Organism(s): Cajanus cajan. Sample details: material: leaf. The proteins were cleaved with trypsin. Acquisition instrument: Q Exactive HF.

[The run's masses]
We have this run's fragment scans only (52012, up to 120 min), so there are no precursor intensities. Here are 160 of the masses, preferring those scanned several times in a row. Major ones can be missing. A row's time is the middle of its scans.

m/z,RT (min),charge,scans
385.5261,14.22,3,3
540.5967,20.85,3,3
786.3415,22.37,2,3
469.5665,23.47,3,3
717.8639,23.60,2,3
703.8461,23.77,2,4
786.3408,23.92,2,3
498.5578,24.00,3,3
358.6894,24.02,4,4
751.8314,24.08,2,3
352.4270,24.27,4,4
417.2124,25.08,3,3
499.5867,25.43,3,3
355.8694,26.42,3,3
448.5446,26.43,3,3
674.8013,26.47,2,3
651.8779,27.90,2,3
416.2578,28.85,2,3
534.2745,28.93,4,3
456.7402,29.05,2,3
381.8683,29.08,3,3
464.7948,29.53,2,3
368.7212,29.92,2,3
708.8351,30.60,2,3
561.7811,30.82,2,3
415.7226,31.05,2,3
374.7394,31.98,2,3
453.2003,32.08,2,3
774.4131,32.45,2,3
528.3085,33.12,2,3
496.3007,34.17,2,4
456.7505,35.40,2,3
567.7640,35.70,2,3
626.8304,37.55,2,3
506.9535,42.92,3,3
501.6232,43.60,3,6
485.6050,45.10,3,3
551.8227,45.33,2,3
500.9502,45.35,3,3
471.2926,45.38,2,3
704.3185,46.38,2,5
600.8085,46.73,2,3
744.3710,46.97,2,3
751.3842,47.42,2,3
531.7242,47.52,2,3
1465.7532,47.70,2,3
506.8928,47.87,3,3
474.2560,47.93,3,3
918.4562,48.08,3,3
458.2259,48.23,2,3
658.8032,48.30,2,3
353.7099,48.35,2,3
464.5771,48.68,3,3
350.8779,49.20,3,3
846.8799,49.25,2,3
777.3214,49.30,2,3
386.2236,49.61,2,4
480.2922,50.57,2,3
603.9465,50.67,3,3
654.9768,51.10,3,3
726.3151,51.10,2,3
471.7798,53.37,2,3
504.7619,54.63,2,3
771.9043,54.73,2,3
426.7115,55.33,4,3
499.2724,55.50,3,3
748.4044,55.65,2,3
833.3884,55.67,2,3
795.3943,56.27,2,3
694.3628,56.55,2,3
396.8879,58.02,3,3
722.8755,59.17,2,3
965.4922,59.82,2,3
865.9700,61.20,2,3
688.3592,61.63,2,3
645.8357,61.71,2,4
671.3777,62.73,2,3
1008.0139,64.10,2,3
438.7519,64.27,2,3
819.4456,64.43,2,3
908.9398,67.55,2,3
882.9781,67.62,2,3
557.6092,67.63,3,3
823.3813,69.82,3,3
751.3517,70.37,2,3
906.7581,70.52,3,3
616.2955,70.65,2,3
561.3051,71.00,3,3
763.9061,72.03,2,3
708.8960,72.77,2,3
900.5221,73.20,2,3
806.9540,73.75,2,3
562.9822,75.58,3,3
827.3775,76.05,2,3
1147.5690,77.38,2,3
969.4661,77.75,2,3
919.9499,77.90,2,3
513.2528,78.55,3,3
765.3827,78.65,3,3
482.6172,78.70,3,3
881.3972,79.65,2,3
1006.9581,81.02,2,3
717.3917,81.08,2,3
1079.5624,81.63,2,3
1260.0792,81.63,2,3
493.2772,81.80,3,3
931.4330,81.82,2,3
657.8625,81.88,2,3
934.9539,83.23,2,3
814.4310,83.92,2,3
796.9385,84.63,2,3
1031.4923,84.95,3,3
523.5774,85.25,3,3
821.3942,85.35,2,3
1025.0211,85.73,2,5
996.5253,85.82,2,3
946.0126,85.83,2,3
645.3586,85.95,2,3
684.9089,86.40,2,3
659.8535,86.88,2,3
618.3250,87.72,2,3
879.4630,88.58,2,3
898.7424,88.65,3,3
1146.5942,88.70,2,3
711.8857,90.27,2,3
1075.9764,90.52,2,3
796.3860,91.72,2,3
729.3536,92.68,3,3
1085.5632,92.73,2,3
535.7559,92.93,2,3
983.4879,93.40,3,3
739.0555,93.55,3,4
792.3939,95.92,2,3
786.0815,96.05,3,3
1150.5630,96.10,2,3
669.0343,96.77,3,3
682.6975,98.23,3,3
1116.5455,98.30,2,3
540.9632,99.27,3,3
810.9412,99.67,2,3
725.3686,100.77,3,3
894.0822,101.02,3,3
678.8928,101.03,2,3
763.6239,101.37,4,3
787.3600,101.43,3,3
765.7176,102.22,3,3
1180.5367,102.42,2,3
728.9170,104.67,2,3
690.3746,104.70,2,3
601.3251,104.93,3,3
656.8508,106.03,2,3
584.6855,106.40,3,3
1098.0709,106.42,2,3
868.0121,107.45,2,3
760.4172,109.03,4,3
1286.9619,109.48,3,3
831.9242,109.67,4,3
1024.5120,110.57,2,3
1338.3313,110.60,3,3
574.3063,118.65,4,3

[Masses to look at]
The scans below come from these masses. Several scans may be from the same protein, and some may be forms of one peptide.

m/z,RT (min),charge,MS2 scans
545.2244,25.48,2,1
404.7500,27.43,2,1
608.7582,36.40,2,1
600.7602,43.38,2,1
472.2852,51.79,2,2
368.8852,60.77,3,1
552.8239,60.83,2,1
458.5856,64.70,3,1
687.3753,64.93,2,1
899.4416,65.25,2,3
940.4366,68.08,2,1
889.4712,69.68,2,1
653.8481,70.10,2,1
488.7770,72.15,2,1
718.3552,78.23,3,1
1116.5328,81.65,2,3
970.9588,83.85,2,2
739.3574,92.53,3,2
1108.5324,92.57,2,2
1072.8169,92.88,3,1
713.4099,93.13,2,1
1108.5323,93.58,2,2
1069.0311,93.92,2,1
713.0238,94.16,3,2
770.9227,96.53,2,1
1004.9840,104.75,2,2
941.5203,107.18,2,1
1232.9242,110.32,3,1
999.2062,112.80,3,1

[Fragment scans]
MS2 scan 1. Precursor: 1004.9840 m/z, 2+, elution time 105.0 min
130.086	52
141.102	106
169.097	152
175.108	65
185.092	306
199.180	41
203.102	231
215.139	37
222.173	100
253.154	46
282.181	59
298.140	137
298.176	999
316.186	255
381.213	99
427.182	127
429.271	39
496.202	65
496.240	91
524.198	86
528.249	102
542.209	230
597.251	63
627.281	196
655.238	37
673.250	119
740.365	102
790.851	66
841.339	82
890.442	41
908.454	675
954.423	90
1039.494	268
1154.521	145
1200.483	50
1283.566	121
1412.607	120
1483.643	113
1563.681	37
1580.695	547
Proposed sequence: TTILPAEEDMPAIMDSFK
Confidence: 99%
Not ruled out: n/a
Source protein: Alanine aminotransferase 2 (KK1_012566, A0A151TGW4)
Peaks accounted for:
130.086  y1-NH3
141.102  internal PA-CO
169.097  internal PA
175.108  a2
185.092  b2-H2O
203.102  b2
215.139  internal TI
282.181  internal LPA
298.140  internal PAE
298.176  b3-H2O
316.186  b3
381.213  y3
427.182  internal PAEE
429.271  b4
496.240  y4
528.249  internal PAIMD
542.209  internal PAEED
627.281  y5
673.250  internal PAEEDM
740.365  y6
790.851  y14^2
890.442  y8-H2O
908.454  y8
1039.494  y9
1154.521  y10
1283.566  y11
1412.607  y12
1483.643  y13
1563.681  y14-NH3
1580.695  y14

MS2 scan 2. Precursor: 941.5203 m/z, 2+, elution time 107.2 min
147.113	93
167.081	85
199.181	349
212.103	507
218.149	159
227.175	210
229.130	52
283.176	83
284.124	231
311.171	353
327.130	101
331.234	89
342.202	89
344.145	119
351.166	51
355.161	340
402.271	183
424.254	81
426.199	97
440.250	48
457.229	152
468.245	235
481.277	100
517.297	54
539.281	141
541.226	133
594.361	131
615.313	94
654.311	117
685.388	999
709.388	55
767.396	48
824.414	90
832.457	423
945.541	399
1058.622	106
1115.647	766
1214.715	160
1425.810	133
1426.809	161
Proposed sequence: LLDDPNVGLLFPADAIAK
Confidence: 99%
Not ruled out: n/a
Source protein: Alanine aminotransferase 2 (KK1_012566, A0A151TGW4)
Peaks accounted for:
147.113  y1
199.181  a2
212.103  internal PN
218.149  y2
227.175  b2
284.124  internal PAD
311.171  internal PNV
327.130  internal DPN
331.234  y3
342.202  b3
344.145  internal LDD
355.161  internal PADA
402.271  y4
426.199  internal DPNV
457.229  b4
468.245  internal PADAI
481.277  internal PNVGL
517.297  y5
539.281  internal PADAIA
594.361  internal PNVGLL
685.388  y7
767.396  b7
824.414  b8
832.457  y8
945.541  y9
1058.622  y10
1115.647  y11
1214.715  y12
1425.810  y14
1426.809  y14 13C

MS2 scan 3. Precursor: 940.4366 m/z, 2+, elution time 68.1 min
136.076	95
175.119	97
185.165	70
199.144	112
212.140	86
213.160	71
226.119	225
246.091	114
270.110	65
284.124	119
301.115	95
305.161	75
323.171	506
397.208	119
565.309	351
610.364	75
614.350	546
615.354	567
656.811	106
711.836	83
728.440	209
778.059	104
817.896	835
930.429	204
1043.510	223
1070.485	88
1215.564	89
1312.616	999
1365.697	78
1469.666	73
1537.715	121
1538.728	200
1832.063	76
Proposed sequence: MNPPQPGDISYDQYVR
Confidence: 99%
Not ruled out: n/a
Source protein: Alanine aminotransferase 2 (KK1_012566, A0A151TGW4)
Peaks accounted for:
136.076  imm. Y
175.119  y1
226.119  internal PQ
246.091  b2
270.110  internal PGD
323.171  internal PPQ
565.309  y4
656.811  y11^2
711.836  y12-H2O^2
817.896  y14^2
930.429  y7
1043.510  y8
1215.564  y10
1312.616  y11
1537.715  y13
1538.728  y13 13C

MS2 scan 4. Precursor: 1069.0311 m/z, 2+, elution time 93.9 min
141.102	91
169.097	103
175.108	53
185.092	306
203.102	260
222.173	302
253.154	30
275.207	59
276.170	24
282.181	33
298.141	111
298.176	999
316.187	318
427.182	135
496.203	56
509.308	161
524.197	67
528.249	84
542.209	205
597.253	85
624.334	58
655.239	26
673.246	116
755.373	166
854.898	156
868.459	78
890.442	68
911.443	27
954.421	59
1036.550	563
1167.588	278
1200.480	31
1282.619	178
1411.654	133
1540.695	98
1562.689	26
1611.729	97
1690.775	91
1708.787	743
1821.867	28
Compared with scan 1, this peptide measures about 128.09 Da heavier. Recurring here: that scan's b2 and b3. Moved by the same mass: scan 1's y3 to 509.308 (y4 here), y4 to 624.334 (y5 here), y5 to 755.373 (y6 here), y6 to 868.459 (y7 here), y8 to 1036.550 (y9 here).
Proposed sequence: TTILPAEEDMPAIMDSFKK
Confidence: 99%
Not ruled out: n/a
Source protein: Alanine aminotransferase 2 (KK1_012566, A0A151TGW4)
Peaks accounted for:
141.102  internal PA-CO
169.097  internal PA
175.108  a2
185.092  b2-H2O
203.102  b2
275.207  y2
276.170  internal FK
282.181  internal LPA
298.141  internal PAE
298.176  b3-H2O
316.187  b3
427.182  internal PAEE
509.308  y4
528.249  internal PAIMD
542.209  internal PAEED
624.334  y5
673.246  internal PAEEDM
755.373  y6
854.898  y15^2
868.459  y7
911.443  y16^2
1036.550  y9
1167.588  y10
1282.619  y11
1411.654  y12
1540.695  y13
1611.729  y14
1690.775  y15-H2O
1708.787  y15
1821.867  y16

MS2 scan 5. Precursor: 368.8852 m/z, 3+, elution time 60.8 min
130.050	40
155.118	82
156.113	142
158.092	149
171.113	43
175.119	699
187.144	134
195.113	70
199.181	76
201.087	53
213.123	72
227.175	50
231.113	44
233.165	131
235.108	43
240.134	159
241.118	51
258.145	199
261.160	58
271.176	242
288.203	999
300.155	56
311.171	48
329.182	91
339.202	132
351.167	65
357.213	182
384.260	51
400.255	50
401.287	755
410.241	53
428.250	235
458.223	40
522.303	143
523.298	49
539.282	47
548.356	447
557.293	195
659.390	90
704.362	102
Proposed sequence: KEVAEFILR
Confidence: 99%
Not ruled out: n/a
Source protein: Alanine aminotransferase 2 (KK1_012566, A0A151TGW4)
Peaks accounted for:
158.092  y1-NH3
171.113  internal VA
175.119  y1
199.181  internal IL-CO
201.087  internal AE
227.175  internal IL
233.165  internal FI-CO
240.134  b2-H2O
241.118  b2-NH3
258.145  b2
261.160  internal FI
271.176  y2-NH3
288.203  y2
300.155  internal EVA
339.202  y5^2
357.213  b3
384.260  y3-NH3
400.255  a4
401.287  y3
410.241  b4-H2O
428.250  b4
539.282  b5-H2O
548.356  y4
557.293  b5
659.390  y5-H2O
704.362  b6

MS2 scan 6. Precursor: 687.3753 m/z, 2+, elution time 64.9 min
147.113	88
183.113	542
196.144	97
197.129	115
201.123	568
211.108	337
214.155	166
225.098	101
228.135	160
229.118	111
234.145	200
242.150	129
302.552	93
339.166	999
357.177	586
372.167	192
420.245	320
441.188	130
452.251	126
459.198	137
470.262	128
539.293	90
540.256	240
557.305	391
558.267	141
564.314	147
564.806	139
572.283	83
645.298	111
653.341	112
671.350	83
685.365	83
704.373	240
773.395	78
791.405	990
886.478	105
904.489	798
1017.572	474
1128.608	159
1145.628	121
Proposed sequence: EVQLISFHSVSK
Confidence: 99%
Not ruled out: n/a
Source protein: Alanine aminotransferase 2 (KK1_012566, A0A151TGW4)
Peaks accounted for:
147.113  y1
201.123  a2
211.108  b2-H2O
214.155  internal QL-CO
225.098  internal HS
228.135  internal VQ
229.118  b2
234.145  y2
242.150  internal QL
339.166  b3-H2O
357.177  b3
372.167  internal SFH
420.245  y4
452.251  b4-H2O
459.198  internal SFHS
470.262  b4
539.293  y5-H2O
557.305  y5
564.314  y10-H2O^2
564.806  y10-NH3^2
704.373  y6
773.395  y7-H2O
791.405  y7
886.478  y8-H2O
904.489  y8
1017.572  y9
1128.608  y10-NH3
1145.628  y10

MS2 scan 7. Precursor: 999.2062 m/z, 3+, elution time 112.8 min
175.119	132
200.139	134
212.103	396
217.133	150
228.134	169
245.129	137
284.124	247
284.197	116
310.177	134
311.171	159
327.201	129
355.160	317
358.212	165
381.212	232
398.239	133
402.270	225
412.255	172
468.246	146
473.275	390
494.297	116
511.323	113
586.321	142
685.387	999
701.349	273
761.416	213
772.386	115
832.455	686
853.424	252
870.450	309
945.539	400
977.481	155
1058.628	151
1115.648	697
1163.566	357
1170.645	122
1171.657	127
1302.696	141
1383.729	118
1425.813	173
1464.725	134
Relative to scan 2, the neutral mass is about 1113.57 Da heavier. Recurring here: that scan's y4, y7, y8, y9, y10, y11 and y14.
Proposed sequence: QVVALC[+57.0215]QAPFLLDDPNVGLLFPADAIAK
Confidence: 90%
Not ruled out: n/a
Source protein: Alanine aminotransferase 2 (KK1_012566, A0A151TGW4)
Peaks accounted for:
200.139  a2
212.103  internal PN
217.133  internal PF-CO
228.134  b2
245.129  internal PF
284.124  internal PAD
284.197  internal VAL
310.177  b3-NH3
311.171  internal PNV
327.201  b3
355.160  internal PADA
358.212  internal PFL
381.212  b4-NH3
398.239  b4
402.270  y4
468.246  internal PADAI
473.275  y9^2
494.297  b5-NH3
511.323  b5
586.321  internal PFLLD
685.387  y7
701.349  internal PFLLDD
832.455  y8
853.424  b8-NH3
870.450  b8
945.539  y9
1058.628  y10
1115.648  y11
1425.813  y14

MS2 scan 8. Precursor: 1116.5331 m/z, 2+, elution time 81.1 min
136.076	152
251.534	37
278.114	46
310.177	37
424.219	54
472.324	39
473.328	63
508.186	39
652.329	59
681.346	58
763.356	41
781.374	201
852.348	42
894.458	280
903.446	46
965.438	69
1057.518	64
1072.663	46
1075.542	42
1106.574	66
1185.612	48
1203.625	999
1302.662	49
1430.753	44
Proposed sequence: GGYFEM[+15.9949]TNIPPQTVEEIYK
Confidence: 90%
Not ruled out: n/a
Source protein: Alanine aminotransferase 2 (KK1_012566, A0A151TGW4)
Peaks accounted for:
136.076  imm. Y
278.114  b3
310.177  y2
424.219  internal PPQT
652.329  internal PPQTVE
681.346  y5
852.348  b8-CH4SO
965.438  b9-CH4SO
1106.574  y9
1185.612  y10-H2O
1203.625  y10
1430.753  y12

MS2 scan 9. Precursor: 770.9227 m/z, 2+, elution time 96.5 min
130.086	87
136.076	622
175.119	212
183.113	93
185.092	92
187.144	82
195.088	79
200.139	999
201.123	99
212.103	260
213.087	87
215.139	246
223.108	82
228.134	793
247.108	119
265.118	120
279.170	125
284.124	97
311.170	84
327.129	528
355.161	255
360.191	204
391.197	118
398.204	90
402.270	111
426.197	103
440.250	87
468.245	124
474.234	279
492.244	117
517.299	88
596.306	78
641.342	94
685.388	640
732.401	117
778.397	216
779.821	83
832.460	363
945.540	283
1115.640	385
Compared with scan 2, this peptide measures about 341.20 Da lighter. The peaks in common include that scan's y4, y5, y7, y8, y9 and y11. Shifted by that mass: that scan's b7 to 426.197 (b4 here).
Proposed sequence: DPNVGLLFPADAIAK
Confidence: 99%
Not ruled out: n/a
Source protein: Alanine aminotransferase 2 (KK1_012566, A0A151TGW4)
Peaks accounted for:
130.086  y1-NH3
185.092  a2
200.139  y2-H2O
201.123  y2-NH3
213.087  b2
284.124  internal PAD
311.170  internal PNV
327.129  b3
355.161  internal PADA
398.204  a4
402.270  y4
426.197  b4
468.245  internal PADAI
517.299  y5
596.306  b6
685.388  y7
832.460  y8
945.540  y9
1115.640  y11

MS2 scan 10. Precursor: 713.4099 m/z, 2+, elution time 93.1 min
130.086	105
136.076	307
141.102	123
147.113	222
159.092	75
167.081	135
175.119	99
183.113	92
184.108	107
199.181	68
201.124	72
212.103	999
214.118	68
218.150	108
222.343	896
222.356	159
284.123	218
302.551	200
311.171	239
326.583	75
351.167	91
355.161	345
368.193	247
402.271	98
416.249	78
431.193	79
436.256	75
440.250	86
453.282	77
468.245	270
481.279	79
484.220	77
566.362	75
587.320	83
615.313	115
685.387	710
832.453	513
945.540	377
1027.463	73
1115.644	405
Relative to scan 9, the neutral mass is about 115.03 Da lighter. Recurring here: that scan's y4, y7, y8, y9 and y11. Shifted by that mass: that scan's b3 to 212.103 (b2 here), b4 to 311.171 (b3 here), b6 to 481.279 (b5 here).
Proposed sequence: PNVGLLFPADAIAK
Confidence: 99%
Not ruled out: n/a
Source protein: Alanine aminotransferase 2 (KK1_012566, A0A151TGW4)
Peaks accounted for:
130.086  y1-NH3
147.113  y1
184.108  a2
201.124  y2-NH3
212.103  b2
214.118  internal NV
218.150  y2
284.123  internal PAD
311.171  b3
351.167  b4-NH3
355.161  internal PADA
368.193  b4
402.271  y4
431.193  internal FPAD
453.282  a5
468.245  internal PADAI
481.279  b5
685.387  y7
832.453  y8
945.540  y9
1115.644  y11

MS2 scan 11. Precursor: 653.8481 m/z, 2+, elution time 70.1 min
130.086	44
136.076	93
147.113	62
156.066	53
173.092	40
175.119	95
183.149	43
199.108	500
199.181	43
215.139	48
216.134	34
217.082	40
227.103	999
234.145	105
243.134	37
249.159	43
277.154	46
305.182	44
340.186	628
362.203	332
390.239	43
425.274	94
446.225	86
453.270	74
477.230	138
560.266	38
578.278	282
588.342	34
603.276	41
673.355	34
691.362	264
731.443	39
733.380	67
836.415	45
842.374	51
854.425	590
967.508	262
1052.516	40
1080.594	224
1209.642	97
Proposed sequence: PELIYLTDGASK
Confidence: 99%
Not ruled out: n/a
Source protein: Alanine aminotransferase 2 (KK1_012566, A0A151TGW4)
Peaks accounted for:
130.086  y1-NH3
136.076  imm. Y
147.113  y1
199.108  a2
215.139  internal LT
216.134  y2-H2O
217.082  internal TD
227.103  b2
234.145  y2
243.134  internal EL
249.159  internal IY-CO
277.154  internal IY
305.182  y3
340.186  b3
362.203  y4
390.239  internal LIY
425.274  a4
453.270  b4
477.230  y5
560.266  y6-H2O
578.278  y6
673.355  y7-H2O
691.362  y7
836.415  y8-H2O
854.425  y8
967.508  y9
1080.594  y10
1209.642  y11

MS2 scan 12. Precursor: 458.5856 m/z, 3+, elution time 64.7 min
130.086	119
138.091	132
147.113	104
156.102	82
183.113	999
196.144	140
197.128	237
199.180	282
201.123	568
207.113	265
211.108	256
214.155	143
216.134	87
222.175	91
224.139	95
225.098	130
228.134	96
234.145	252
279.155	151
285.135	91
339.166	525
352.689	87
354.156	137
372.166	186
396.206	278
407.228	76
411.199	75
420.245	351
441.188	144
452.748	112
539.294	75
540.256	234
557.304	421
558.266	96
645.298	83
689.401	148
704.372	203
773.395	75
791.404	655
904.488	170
Same neutral mass as scan 6, in a different charge state and at about the same time. The peaks in common include that scan's y1, y2, y4, y5, y6, y7 and y8.
Proposed sequence: EVQLISFHSVSK
Confidence: 99%
Not ruled out: n/a
Source protein: Alanine aminotransferase 2 (KK1_012566, A0A151TGW4)
Peaks accounted for:
130.086  y1-NH3
147.113  y1
201.123  a2
211.108  b2-H2O
216.134  y2-H2O
225.098  internal HS
228.134  internal VQ
234.145  y2
279.155  y5^2
285.135  internal FH
339.166  b3-H2O
352.689  y6^2
354.156  internal SFH-H2O
372.166  internal SFH
396.206  y7^2
411.199  internal HSVS
420.245  y4
452.748  y8^2
539.294  y5-H2O
557.304  y5
704.372  y6
773.395  y7-H2O
791.404  y7
904.488  y8

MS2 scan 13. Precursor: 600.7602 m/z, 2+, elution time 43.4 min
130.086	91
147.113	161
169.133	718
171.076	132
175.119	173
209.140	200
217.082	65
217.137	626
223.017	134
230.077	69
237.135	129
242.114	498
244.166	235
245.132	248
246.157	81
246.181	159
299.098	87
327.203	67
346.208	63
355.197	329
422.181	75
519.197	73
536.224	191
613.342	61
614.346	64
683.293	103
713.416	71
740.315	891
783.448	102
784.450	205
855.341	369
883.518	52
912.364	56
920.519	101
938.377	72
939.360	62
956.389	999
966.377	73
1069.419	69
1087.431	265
Proposed sequence: IMTDGFNSC[+57.0215]R
Confidence: 99%
Not ruled out: n/a
Source protein: Alanine aminotransferase 2 (KK1_012566, A0A151TGW4)
Peaks accounted for:
175.119  y1
217.082  internal TD
217.137  a2
245.132  b2
422.181  y3
519.197  y4-NH3
536.224  y4
683.293  y5
740.315  y6
855.341  y7
938.377  y8-H2O
939.360  y8-NH3
956.389  y8
1069.419  y9-H2O
1087.431  y9

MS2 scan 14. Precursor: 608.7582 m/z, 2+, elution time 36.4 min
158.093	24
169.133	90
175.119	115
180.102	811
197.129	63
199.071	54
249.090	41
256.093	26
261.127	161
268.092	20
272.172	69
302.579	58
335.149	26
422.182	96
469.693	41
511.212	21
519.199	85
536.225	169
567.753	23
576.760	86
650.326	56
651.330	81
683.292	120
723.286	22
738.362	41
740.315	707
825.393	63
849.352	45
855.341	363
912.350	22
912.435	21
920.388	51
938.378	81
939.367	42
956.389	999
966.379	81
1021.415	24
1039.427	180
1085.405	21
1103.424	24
Compared with scan 13, this peptide measures about 16.00 Da heavier. Shared peaks include that scan's y1, y3, y4, y5, y6, y7 and y8. Moved by the same mass: that scan's b2 to 261.127, y9 to 1103.424.
Proposed sequence: IM[+15.9949]TDGFNSC[+57.0215]R
Confidence: 99%
Not ruled out: n/a
Source protein: Alanine aminotransferase 2 (KK1_012566, A0A151TGW4)
Peaks accounted for:
158.093  y1-NH3
175.119  y1
197.129  b2-CH4SO
249.090  internal M[+15.9949]T
261.127  b2
335.149  y2
422.182  y3
469.693  y8-H2O^2
519.199  y4-NH3
536.225  y4
576.760  precursor-CH4SO^2
683.292  y5
723.286  y6-NH3
740.315  y6
855.341  y7
938.378  y8-H2O
939.367  y8-NH3
956.389  y8
1039.427  y9-CH4SO
1085.405  y9-H2O
1103.424  y9

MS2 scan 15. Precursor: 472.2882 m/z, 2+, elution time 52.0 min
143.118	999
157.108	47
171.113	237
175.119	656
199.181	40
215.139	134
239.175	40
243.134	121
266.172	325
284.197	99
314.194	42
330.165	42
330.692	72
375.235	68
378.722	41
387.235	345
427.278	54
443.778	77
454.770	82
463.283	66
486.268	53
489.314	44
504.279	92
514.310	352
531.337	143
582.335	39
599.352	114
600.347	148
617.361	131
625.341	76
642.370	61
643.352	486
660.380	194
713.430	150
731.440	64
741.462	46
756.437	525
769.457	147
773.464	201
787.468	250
Proposed sequence: GILESLRR
Confidence: 99%
Not ruled out: n/a
Source protein: Alanine aminotransferase 2 (KK1_012566, A0A151TGW4)
Peaks accounted for:
143.118  a2
157.108  y1-H2O
171.113  b2
175.119  y1
215.139  internal LE-CO
243.134  internal LE
266.172  y4^2
284.197  b3
314.194  y2-NH3
330.165  internal LES
330.692  y5^2
378.722  y6-NH3^2
387.235  y6^2
427.278  y3-NH3
443.778  y7^2
463.283  precursor-H2O^2
486.268  internal ESLR
514.310  y4-NH3
531.337  y4
642.370  y5-H2O
643.352  y5-NH3
660.380  y5
741.462  a7
756.437  y6-NH3
769.457  b7
773.464  y6

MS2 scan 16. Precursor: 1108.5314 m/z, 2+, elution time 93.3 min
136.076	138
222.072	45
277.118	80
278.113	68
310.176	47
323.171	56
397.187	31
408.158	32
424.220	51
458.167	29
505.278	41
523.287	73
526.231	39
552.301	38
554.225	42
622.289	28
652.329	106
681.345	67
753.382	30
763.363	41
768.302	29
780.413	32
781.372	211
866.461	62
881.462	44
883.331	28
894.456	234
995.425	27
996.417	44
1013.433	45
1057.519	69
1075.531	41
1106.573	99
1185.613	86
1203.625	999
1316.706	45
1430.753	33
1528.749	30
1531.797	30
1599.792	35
Relative to scan 8, the neutral mass is about 16.00 Da lighter. Shared peaks include that scan's b3, y2, y5, y9, y10 and y12.
Proposed sequence: GGYFEMTNIPPQTVEEIYK
Confidence: 99%
Not ruled out: n/a
Source protein: Alanine aminotransferase 2 (KK1_012566, A0A151TGW4)
Peaks accounted for:
136.076  imm. Y
277.118  internal FE
278.113  b3
310.176  y2
323.171  internal PPQ
408.158  internal FEM
424.220  internal PPQT
523.287  internal PPQTV
526.231  a5
552.301  y4
554.225  b5
652.329  internal PPQTVE
681.345  y5
768.302  b7-H2O
780.413  y6
881.462  y7
883.331  b8-NH3
995.425  b9-H2O
996.417  b9-NH3
1013.433  b9
1106.573  y9
1185.613  y10-H2O
1203.625  y10
1316.706  y11
1430.753  y12
1531.797  y13

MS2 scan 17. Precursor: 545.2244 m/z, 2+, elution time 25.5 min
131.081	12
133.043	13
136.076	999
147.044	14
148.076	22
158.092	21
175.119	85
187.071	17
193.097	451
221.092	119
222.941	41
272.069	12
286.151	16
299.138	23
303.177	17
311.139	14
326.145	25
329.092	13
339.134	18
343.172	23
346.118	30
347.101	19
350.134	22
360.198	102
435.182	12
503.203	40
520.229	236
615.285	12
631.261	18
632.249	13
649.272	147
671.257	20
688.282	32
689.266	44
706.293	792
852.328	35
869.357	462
Proposed sequence: GYYGEC[+57.0215]GQR
Confidence: 99%
Not ruled out: n/a
Source protein: Alanine aminotransferase 2 (KK1_012566, A0A151TGW4)
Peaks accounted for:
133.043  imm. C(cam)
136.076  imm. Y
158.092  y1-NH3
175.119  y1
187.071  internal GE
193.097  a2
221.092  b2
286.151  y2-NH3
303.177  y2
329.092  internal GEC[+57.0215]-H2O
343.172  y3-NH3
346.118  internal C[+57.0215]GQ
347.101  internal GEC[+57.0215]
350.134  internal YGE
360.198  y3
435.182  y7^2
503.203  y4-NH3
520.229  y4
631.261  y5-H2O
632.249  y5-NH3
649.272  y5
688.282  y6-H2O
689.266  y6-NH3
706.293  y6
852.328  y7-NH3
869.357  y7

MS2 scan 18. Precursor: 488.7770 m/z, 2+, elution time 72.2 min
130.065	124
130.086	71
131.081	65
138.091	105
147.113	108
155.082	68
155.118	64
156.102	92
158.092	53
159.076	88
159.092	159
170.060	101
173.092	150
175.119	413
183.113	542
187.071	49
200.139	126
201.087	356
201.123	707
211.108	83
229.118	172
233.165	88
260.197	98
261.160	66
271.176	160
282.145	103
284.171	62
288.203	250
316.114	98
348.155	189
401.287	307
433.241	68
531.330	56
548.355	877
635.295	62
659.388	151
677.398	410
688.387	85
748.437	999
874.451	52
Compared with scan 5, this peptide measures about 128.09 Da lighter. The peaks in common include that scan's y1, y2, y3 and y4. Moved by the same mass: scan 5's b3 to 229.118 (b2 here).
Proposed sequence: EVAEFILR
Confidence: 99%
Not ruled out: n/a
Source protein: Alanine aminotransferase 2 (KK1_012566, A0A151TGW4)
Peaks accounted for:
158.092  y1-NH3
173.092  internal AE-CO
175.119  y1
201.087  internal AE
201.123  a2
211.108  b2-H2O
229.118  b2
233.165  internal FI-CO
261.160  internal FI
271.176  y2-NH3
282.145  b3-H2O
288.203  y2
348.155  internal AEF
401.287  y3
531.330  y4-NH3
548.355  y4
659.388  y5-H2O
677.398  y5
748.437  y6

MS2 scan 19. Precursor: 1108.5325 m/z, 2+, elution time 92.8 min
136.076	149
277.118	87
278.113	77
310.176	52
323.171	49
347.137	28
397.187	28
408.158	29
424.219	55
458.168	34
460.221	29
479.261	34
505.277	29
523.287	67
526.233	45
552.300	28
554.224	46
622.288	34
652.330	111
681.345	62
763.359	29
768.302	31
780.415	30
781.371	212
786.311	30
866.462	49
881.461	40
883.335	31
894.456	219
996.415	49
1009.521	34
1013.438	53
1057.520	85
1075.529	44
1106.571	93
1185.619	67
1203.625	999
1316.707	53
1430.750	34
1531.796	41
Same precursor as scan 16. Recurring here: that scan's y5, y6, y7, y9, y10, y11, y12 and y13.
Proposed sequence: GGYFEMTNIPPQTVEEIYK
Confidence: 99%
Not ruled out: n/a
Source protein: Alanine aminotransferase 2 (KK1_012566, A0A151TGW4)
Peaks accounted for:
136.076  imm. Y
277.118  internal FE
278.113  b3
310.176  y2
323.171  internal PPQ
347.137  internal MTN
408.158  internal FEM
424.219  internal PPQT
460.221  internal MTNI
523.287  internal PPQTV
526.233  a5
552.300  y4
554.224  b5
652.330  internal PPQTVE
681.345  y5
768.302  b7-H2O
780.415  y6
786.311  b7
881.461  y7
883.335  b8-NH3
996.415  b9-NH3
1009.521  y8
1013.438  b9
1106.571  y9
1185.619  y10-H2O
1203.625  y10
1316.707  y11
1430.750  y12
1531.796  y13

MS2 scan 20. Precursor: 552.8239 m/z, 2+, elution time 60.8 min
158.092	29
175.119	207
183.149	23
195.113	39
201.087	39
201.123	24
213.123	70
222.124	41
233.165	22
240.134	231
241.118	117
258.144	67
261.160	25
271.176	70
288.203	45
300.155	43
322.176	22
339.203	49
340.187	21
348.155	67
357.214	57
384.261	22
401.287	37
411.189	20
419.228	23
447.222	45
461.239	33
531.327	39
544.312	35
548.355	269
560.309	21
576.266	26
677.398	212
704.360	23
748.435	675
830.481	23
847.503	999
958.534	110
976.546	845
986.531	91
The same neutral mass as scan 5, at another charge and at about the same time. Recurring here: that scan's b2, b3, b6, y1, y2, y3, y4 and y5^2.
Proposed sequence: KEVAEFILR
Confidence: 99%
Not ruled out: n/a
Source protein: Alanine aminotransferase 2 (KK1_012566, A0A151TGW4)
Peaks accounted for:
158.092  y1-NH3
175.119  y1
201.087  internal AE
233.165  internal FI-CO
240.134  b2-H2O
241.118  b2-NH3
258.144  b2
261.160  internal FI
271.176  y2-NH3
288.203  y2
300.155  internal EVA
339.203  y5^2
340.187  b3-NH3
348.155  internal AEF
357.214  b3
384.261  y3-NH3
401.287  y3
447.222  internal VAEF
461.239  internal AEFI
531.327  y4-NH3
544.312  precursor-NH3^2
548.355  y4
677.398  y5
704.360  b6
748.435  y6
830.481  y7-NH3
847.503  y7
958.534  y8-H2O
976.546  y8

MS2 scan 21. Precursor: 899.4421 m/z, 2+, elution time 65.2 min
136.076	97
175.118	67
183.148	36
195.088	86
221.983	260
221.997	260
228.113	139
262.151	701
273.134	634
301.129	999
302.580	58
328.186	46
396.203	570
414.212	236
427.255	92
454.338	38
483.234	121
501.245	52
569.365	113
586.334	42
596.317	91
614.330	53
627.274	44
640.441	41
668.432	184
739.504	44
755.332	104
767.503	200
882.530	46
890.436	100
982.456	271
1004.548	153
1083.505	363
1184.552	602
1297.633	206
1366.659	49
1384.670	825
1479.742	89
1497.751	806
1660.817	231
Proposed sequence: unknown

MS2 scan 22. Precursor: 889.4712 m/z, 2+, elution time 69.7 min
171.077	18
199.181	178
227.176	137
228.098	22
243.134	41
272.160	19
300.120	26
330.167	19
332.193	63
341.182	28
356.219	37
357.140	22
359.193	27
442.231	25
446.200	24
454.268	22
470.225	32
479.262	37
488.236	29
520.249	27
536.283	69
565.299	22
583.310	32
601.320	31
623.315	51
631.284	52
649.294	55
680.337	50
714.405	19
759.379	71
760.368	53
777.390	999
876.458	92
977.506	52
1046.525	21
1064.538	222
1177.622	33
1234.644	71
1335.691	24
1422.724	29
Proposed sequence: LLESTGISTVPGSGFGQK
Confidence: 99%
Not ruled out: n/a
Source protein: Alanine aminotransferase 2 (KK1_012566, A0A151TGW4)
Peaks accounted for:
199.181  a2
227.176  b2
243.134  internal LE
272.160  internal TGI
330.167  internal LES
332.193  y3
341.182  internal VPGS
356.219  b3
359.193  internal STGI
479.262  y4
536.283  y5
583.310  b6-H2O
601.320  b6
623.315  y6
680.337  y7
714.405  b7
759.379  y8-H2O
760.368  y8-NH3
777.390  y8
876.458  y9
977.506  y10
1046.525  y11-H2O
1064.538  y11
1177.622  y12
1234.644  y13
1335.691  y14
1422.724  y15

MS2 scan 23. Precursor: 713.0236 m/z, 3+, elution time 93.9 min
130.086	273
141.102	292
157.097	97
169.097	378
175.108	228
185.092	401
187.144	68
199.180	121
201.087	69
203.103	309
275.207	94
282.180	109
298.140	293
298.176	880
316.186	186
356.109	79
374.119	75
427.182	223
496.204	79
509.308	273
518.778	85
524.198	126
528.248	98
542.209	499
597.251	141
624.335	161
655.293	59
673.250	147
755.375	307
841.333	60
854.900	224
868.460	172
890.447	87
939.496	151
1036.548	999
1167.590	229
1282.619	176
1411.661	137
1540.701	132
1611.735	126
The same neutral mass as scan 4, at another charge and at about the same time. The peaks in common include scan 4's y7, y9, y10, y11, y12, y13, y14 and y15^2.
Proposed sequence: TTILPAEEDMPAIMDSFKK
Confidence: 99%
Not ruled out: n/a
Source protein: Alanine aminotransferase 2 (KK1_012566, A0A151TGW4)
Peaks accounted for:
130.086  y1-NH3
141.102  internal PA-CO
169.097  internal PA
175.108  a2
185.092  b2-H2O
201.087  internal AE
203.103  b2
275.207  y2
282.180  internal LPA
298.140  internal PAE
298.176  b3-H2O
316.186  b3
356.109  internal EED-H2O
374.119  internal EED
427.182  internal PAEE
509.308  y4
518.778  y9^2
528.248  internal PAIMD
542.209  internal PAEED
624.335  y5
673.250  internal PAEEDM
755.375  y6
854.900  y15^2
868.460  y7
939.496  y8
1036.548  y9
1167.590  y10
1282.619  y11
1411.661  y12
1540.701  y13
1611.735  y14

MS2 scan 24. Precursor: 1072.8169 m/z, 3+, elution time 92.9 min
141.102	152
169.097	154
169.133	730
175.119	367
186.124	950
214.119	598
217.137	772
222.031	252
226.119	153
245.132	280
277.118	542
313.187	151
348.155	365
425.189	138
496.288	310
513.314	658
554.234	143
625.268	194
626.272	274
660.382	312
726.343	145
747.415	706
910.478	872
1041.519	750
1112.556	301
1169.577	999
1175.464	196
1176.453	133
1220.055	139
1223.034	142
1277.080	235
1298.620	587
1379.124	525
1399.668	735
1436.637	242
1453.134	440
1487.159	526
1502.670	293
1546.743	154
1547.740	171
Proposed sequence: IM[+15.9949]TDGFNSCRNVVCNFTEGAMYSFPQIR
Confidence: 90%
Not ruled out: n/a
Source protein: Alanine aminotransferase 2 (KK1_012566, A0A151TGW4)
Peaks accounted for:
175.119  y1
186.124  internal NV-CO
214.119  internal NV
226.119  internal PQ
313.187  internal NVV
496.288  y4-NH3
513.314  y4
660.382  y5
747.415  y6
910.478  y7
1041.519  y8
1112.556  y9
1169.577  y10
1298.620  y11
1399.668  y12
1436.637  b13-NH3
1546.743  y13
1547.740  y13 13C

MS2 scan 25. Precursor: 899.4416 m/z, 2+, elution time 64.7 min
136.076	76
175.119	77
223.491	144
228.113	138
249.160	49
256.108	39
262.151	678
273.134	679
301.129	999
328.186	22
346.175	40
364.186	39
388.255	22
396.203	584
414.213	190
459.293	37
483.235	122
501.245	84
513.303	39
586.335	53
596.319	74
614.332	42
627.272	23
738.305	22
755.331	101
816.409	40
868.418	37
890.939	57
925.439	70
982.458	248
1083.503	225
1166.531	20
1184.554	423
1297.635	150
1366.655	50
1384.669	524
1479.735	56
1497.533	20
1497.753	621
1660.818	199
Proposed sequence: no peptide assigned

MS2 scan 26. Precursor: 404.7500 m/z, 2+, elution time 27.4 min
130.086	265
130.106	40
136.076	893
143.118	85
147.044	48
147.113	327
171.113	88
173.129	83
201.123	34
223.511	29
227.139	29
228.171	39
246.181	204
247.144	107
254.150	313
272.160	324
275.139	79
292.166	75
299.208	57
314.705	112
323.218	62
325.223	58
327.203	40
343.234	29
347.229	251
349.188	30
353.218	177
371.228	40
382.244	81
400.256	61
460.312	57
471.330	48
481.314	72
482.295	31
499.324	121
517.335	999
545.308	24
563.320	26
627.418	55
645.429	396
Proposed sequence: YKGITVK
Confidence: 99%
Not ruled out: n/a
Source protein: Alanine aminotransferase 2 (KK1_012566, A0A151TGW4)
Peaks accounted for:
130.086  y1-NH3
136.076  imm. Y
143.118  internal GI-CO
147.113  y1
171.113  internal GI
173.129  internal TV-CO
201.123  internal TV
228.171  y2-H2O
246.181  y2
254.150  internal GIT-H2O
272.160  internal GIT
275.139  b2-NH3
292.166  b2
299.208  internal KGI
314.705  y6-NH3^2
323.218  y6^2
347.229  y3
349.188  b3
371.228  internal GITV
400.256  internal KGIT
460.312  y4
499.324  y5-H2O
517.335  y5
545.308  b5-H2O
563.320  b5
627.418  y6-H2O
645.429  y6

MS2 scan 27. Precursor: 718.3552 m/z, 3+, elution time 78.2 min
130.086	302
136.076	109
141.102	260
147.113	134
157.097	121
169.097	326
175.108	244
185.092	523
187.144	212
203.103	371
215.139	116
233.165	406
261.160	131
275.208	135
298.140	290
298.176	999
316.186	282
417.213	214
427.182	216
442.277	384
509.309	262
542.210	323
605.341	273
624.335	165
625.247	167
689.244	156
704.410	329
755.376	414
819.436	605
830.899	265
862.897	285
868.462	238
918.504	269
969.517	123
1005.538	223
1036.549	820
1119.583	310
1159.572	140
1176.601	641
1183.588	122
Relative to scan 23, the neutral mass is about 15.99 Da heavier. The peaks in common include scan 23's b2, b3, y2, y4, y5, y6, y7 and y9. Shifted by that mass, divided by the ion's charge: that scan's y10 to 1183.588, y15^2 to 862.897.
Proposed sequence: TTILPAEEDM[+15.9949]PAIMDSFKK
Confidence: 99%
Not ruled out: n/a
Source protein: Alanine aminotransferase 2 (KK1_012566, A0A151TGW4)
Peaks accounted for:
130.086  y1-NH3
141.102  internal PA-CO
147.113  y1
169.097  internal PA
175.108  a2
185.092  b2-H2O
187.144  internal TI-CO
203.103  b2
215.139  internal TI
275.208  y2
298.140  internal PAE
298.176  b3-H2O
316.186  b3
427.182  internal PAEE
509.309  y4
542.210  internal PAEED
624.335  y5
689.244  internal PAEEDM[+15.9949]
755.376  y6
830.899  y15-CH4SO^2
862.897  y15^2
868.462  y7
1036.549  y9
1119.583  y10-CH4SO
1183.588  y10

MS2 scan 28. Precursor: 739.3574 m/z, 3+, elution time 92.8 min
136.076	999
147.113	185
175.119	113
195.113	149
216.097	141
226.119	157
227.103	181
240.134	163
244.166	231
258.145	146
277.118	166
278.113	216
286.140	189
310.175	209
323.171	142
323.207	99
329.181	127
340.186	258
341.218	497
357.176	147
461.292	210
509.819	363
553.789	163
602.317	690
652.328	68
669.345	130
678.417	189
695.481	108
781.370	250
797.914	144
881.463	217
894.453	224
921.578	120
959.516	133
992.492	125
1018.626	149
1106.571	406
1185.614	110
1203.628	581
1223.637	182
The same neutral mass as scan 19, in a different charge state and at about the same time. Shared peaks include that scan's b3, y2, y7, y9 and y10.
Proposed sequence: GGYFEMTNIPPQTVEEIYK
Confidence: 90%
Not ruled out: n/a
Source protein: Alanine aminotransferase 2 (KK1_012566, A0A151TGW4)
Peaks accounted for:
136.076  imm. Y
147.113  y1
195.113  internal PP
216.097  internal TN
226.119  internal PQ
277.118  internal FE
278.113  b3
310.175  y2
323.171  internal PPQ
329.181  internal TNI
553.789  y9^2
602.317  y10^2
652.328  internal PPQTVE
881.463  y7
992.492  y8-NH3
1106.571  y9
1185.614  y10-H2O
1203.628  y10

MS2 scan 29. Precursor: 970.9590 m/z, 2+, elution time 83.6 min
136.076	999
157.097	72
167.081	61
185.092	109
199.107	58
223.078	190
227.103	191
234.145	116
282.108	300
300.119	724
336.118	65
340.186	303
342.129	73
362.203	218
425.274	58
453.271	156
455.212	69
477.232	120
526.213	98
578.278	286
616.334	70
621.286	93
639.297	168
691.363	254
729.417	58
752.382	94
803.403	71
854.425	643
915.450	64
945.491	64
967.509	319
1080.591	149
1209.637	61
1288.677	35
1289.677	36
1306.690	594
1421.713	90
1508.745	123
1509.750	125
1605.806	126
Compared with scan 11, the neutral mass is about 634.22 Da heavier. Shared peaks include scan 11's y4, y5, y6, y7, y8, y9, y10 and y11.
Proposed sequence: DGYPSDPELIYLTDGASK
Confidence: 99%
Not ruled out: n/a
Source protein: Alanine aminotransferase 2 (KK1_012566, A0A151TGW4)
Peaks accounted for:
136.076  imm. Y
157.097  internal PS-CO
167.081  internal PS-H2O
185.092  internal PS
199.107  internal PE-CO
227.103  internal PE
234.145  y2
282.108  internal PSD-H2O
300.119  internal PSD
336.118  b3
340.186  internal PEL
342.129  internal DPE
362.203  y4
453.271  internal PELI
455.212  internal DPEL
477.232  y5
526.213  internal PSDPE
578.278  y6
616.334  internal PELIY
639.297  internal PSDPEL
691.363  y7
729.417  internal PELIYL
803.403  y15^2
854.425  y8
967.509  y9
1080.591  y10
1209.637  y11
1288.677  y12-H2O
1289.677  y12-H2O 13C
1306.690  y12
1421.713  y13
1508.745  y14
1509.750  y14 13C
1605.806  y15

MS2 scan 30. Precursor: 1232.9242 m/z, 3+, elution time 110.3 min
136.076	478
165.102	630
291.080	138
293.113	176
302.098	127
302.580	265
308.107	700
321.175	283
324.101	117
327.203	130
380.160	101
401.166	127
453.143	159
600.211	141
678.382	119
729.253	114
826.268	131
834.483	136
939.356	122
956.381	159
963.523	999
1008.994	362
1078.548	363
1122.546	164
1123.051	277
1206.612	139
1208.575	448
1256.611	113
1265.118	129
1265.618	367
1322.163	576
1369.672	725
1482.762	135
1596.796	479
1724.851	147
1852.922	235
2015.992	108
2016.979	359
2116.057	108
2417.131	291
Proposed sequence: FC[+57.0215]YEENLVLLGDEVYQQNIYQDERPFISSK
Confidence: 99%
Not ruled out: n/a
Source protein: Alanine aminotransferase 2 (KK1_012566, A0A151TGW4)
Peaks accounted for:
136.076  imm. Y
293.113  internal YE
302.098  internal GDE
308.107  b2
321.175  y3
324.101  internal C[+57.0215]Y
327.203  internal NLV
401.166  internal GDEV
453.143  internal C[+57.0215]YE
600.211  b4
678.382  y6
729.253  b5
826.268  b6-NH3
834.483  y7
939.356  b7-NH3
956.381  b7
963.523  y8
1078.548  y9
1122.546  y18^2
1123.051  y18^2 13C
1206.612  y10
1208.575  y20^2
1256.611  y21-NH3^2
1265.118  y21^2
1265.618  y21^2 13C
1369.672  y11
1482.762  y12
1596.796  y13
1724.851  y14
1852.922  y15
2015.992  y16

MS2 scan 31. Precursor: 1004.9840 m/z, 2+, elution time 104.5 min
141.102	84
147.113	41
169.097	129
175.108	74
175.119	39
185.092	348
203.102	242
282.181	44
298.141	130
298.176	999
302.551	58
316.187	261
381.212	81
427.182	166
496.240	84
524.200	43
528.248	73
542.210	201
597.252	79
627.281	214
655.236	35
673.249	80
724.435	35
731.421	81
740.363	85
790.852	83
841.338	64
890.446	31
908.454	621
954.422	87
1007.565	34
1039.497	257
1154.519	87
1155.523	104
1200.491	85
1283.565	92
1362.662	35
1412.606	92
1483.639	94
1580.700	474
Same precursor as scan 1. Recurring here: scan 1's y8, y9, y10, y11, y12, y13, y14 and y14^2.
Proposed sequence: TTILPAEEDMPAIMDSFK
Confidence: 99%
Not ruled out: n/a
Source protein: Alanine aminotransferase 2 (KK1_012566, A0A151TGW4)
Peaks accounted for:
141.102  internal PA-CO
147.113  y1
169.097  internal PA
175.108  a2
185.092  b2-H2O
203.102  b2
282.181  internal LPA
298.141  internal PAE
298.176  b3-H2O
316.187  b3
381.212  y3
427.182  internal PAEE
496.240  y4
528.248  internal PAIMD
542.210  internal PAEED
627.281  y5
673.249  internal PAEEDM
740.363  y6
790.852  y14^2
890.446  y8-H2O
908.454  y8
1039.497  y9
1154.519  y10
1155.523  y10 13C
1283.565  y11
1412.606  y12
1483.639  y13
1580.700  y14

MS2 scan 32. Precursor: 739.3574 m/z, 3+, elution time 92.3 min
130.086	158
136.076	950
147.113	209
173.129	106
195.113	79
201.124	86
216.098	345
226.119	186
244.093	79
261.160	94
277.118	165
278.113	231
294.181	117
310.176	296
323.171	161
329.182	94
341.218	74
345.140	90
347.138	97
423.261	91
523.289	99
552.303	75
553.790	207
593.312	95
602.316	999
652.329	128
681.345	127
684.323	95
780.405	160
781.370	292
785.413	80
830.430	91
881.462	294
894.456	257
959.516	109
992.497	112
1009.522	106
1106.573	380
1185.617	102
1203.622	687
Same precursor as scan 28. The peaks in common include scan 28's b3, y1, y2, y7, y9, y9^2, y10 and y10^2.
Proposed sequence: GGYFEMTNIPPQTVEEIYK
Confidence: 99%
Not ruled out: n/a
Source protein: Alanine aminotransferase 2 (KK1_012566, A0A151TGW4)
Peaks accounted for:
130.086  y1-NH3
136.076  imm. Y
147.113  y1
173.129  internal TV-CO
195.113  internal PP
201.124  internal TV
216.098  internal TN
226.119  internal PQ
277.118  internal FE
278.113  b3
310.176  y2
323.171  internal PPQ
329.182  internal TNI
347.138  internal MTN
423.261  y3
523.289  internal PPQTV
552.303  y4
553.790  y9^2
593.312  y10-H2O^2
602.316  y10^2
652.329  internal PPQTVE
681.345  y5
684.323  internal PQTVEE
881.462  y7
992.497  y8-NH3
1009.522  y8
1106.573  y9
1185.617  y10-H2O
1203.622  y10

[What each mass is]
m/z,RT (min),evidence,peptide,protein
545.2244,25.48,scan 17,GYYGEC[+57.0215]GQR,Alanine aminotransferase 2 (A0A151TGW4)
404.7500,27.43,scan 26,YKGITVK,Alanine aminotransferase 2 (A0A151TGW4)
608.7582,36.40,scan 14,IM[+15.9949]TDGFNSC[+57.0215]R,Alanine aminotransferase 2 (A0A151TGW4)
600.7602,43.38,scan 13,IMTDGFNSC[+57.0215]R,Alanine aminotransferase 2 (A0A151TGW4)
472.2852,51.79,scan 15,GILESLRR,Alanine aminotransferase 2 (A0A151TGW4)
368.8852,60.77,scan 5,KEVAEFILR,Alanine aminotransferase 2 (A0A151TGW4)
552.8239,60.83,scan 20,KEVAEFILR,Alanine aminotransferase 2 (A0A151TGW4)
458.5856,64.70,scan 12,EVQLISFHSVSK,Alanine aminotransferase 2 (A0A151TGW4)
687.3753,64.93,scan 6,EVQLISFHSVSK,Alanine aminotransferase 2 (A0A151TGW4)
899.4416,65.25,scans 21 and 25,unlabelled,-
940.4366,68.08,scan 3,MNPPQPGDISYDQYVR,Alanine aminotransferase 2 (A0A151TGW4)
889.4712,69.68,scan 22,LLESTGISTVPGSGFGQK,Alanine aminotransferase 2 (A0A151TGW4)
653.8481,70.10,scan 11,PELIYLTDGASK,Alanine aminotransferase 2 (A0A151TGW4)
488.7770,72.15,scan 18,EVAEFILR,Alanine aminotransferase 2 (A0A151TGW4)
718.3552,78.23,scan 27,TTILPAEEDM[+15.9949]PAIMDSFKK,Alanine aminotransferase 2 (A0A151TGW4)
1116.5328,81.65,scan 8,GGYFEM[+15.9949]TNIPPQTVEEIYK,Alanine aminotransferase 2 (A0A151TGW4)
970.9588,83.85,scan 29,DGYPSDPELIYLTDGASK,Alanine aminotransferase 2 (A0A151TGW4)
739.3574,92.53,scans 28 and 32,GGYFEMTNIPPQTVEEIYK,Alanine aminotransferase 2 (A0A151TGW4)
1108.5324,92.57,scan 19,GGYFEMTNIPPQTVEEIYK,Alanine aminotransferase 2 (A0A151TGW4)
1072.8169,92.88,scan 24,IM[+15.9949]TDGFNSCRNVVCNFTEGAMYSFPQIR,Alanine aminotransferase 2 (A0A151TGW4)
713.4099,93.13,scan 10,PNVGLLFPADAIAK,Alanine aminotransferase 2 (A0A151TGW4)
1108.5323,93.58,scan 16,GGYFEMTNIPPQTVEEIYK,Alanine aminotransferase 2 (A0A151TGW4)
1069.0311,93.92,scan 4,TTILPAEEDMPAIMDSFKK,Alanine aminotransferase 2 (A0A151TGW4)
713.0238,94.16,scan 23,TTILPAEEDMPAIMDSFKK,Alanine aminotransferase 2 (A0A151TGW4)
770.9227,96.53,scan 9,DPNVGLLFPADAIAK,Alanine aminotransferase 2 (A0A151TGW4)
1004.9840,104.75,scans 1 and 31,TTILPAEEDMPAIMDSFK,Alanine aminotransferase 2 (A0A151TGW4)
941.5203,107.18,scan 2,LLDDPNVGLLFPADAIAK,Alanine aminotransferase 2 (A0A151TGW4)
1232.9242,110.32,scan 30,FC[+57.0215]YEENLVLLGDEVYQQNIYQDERPFISSK,Alanine aminotransferase 2 (A0A151TGW4)
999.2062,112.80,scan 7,QVVALC[+57.0215]QAPFLLDDPNVGLLFPADAIAK,Alanine aminotransferase 2 (A0A151TGW4)

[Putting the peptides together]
- Scans 1, 2, 3, 4, 5, 6, 7, 8, 9, 10, 11, 12, 13, 14, 15, 16, 17, 18, 19, 20, 22, 23, 24, 26, 27, 28, 29, 30, 31 and 32: 20 peptides of Alanine aminotransferase 2 (KK1_012566, A0A151TGW4). These scans cover residues 61-88, 114-122, 124-141, 206-212, 238-267, 280-319, 339-354, 358-365, 369-396, 420-437 and 445-463 of its 481 residues.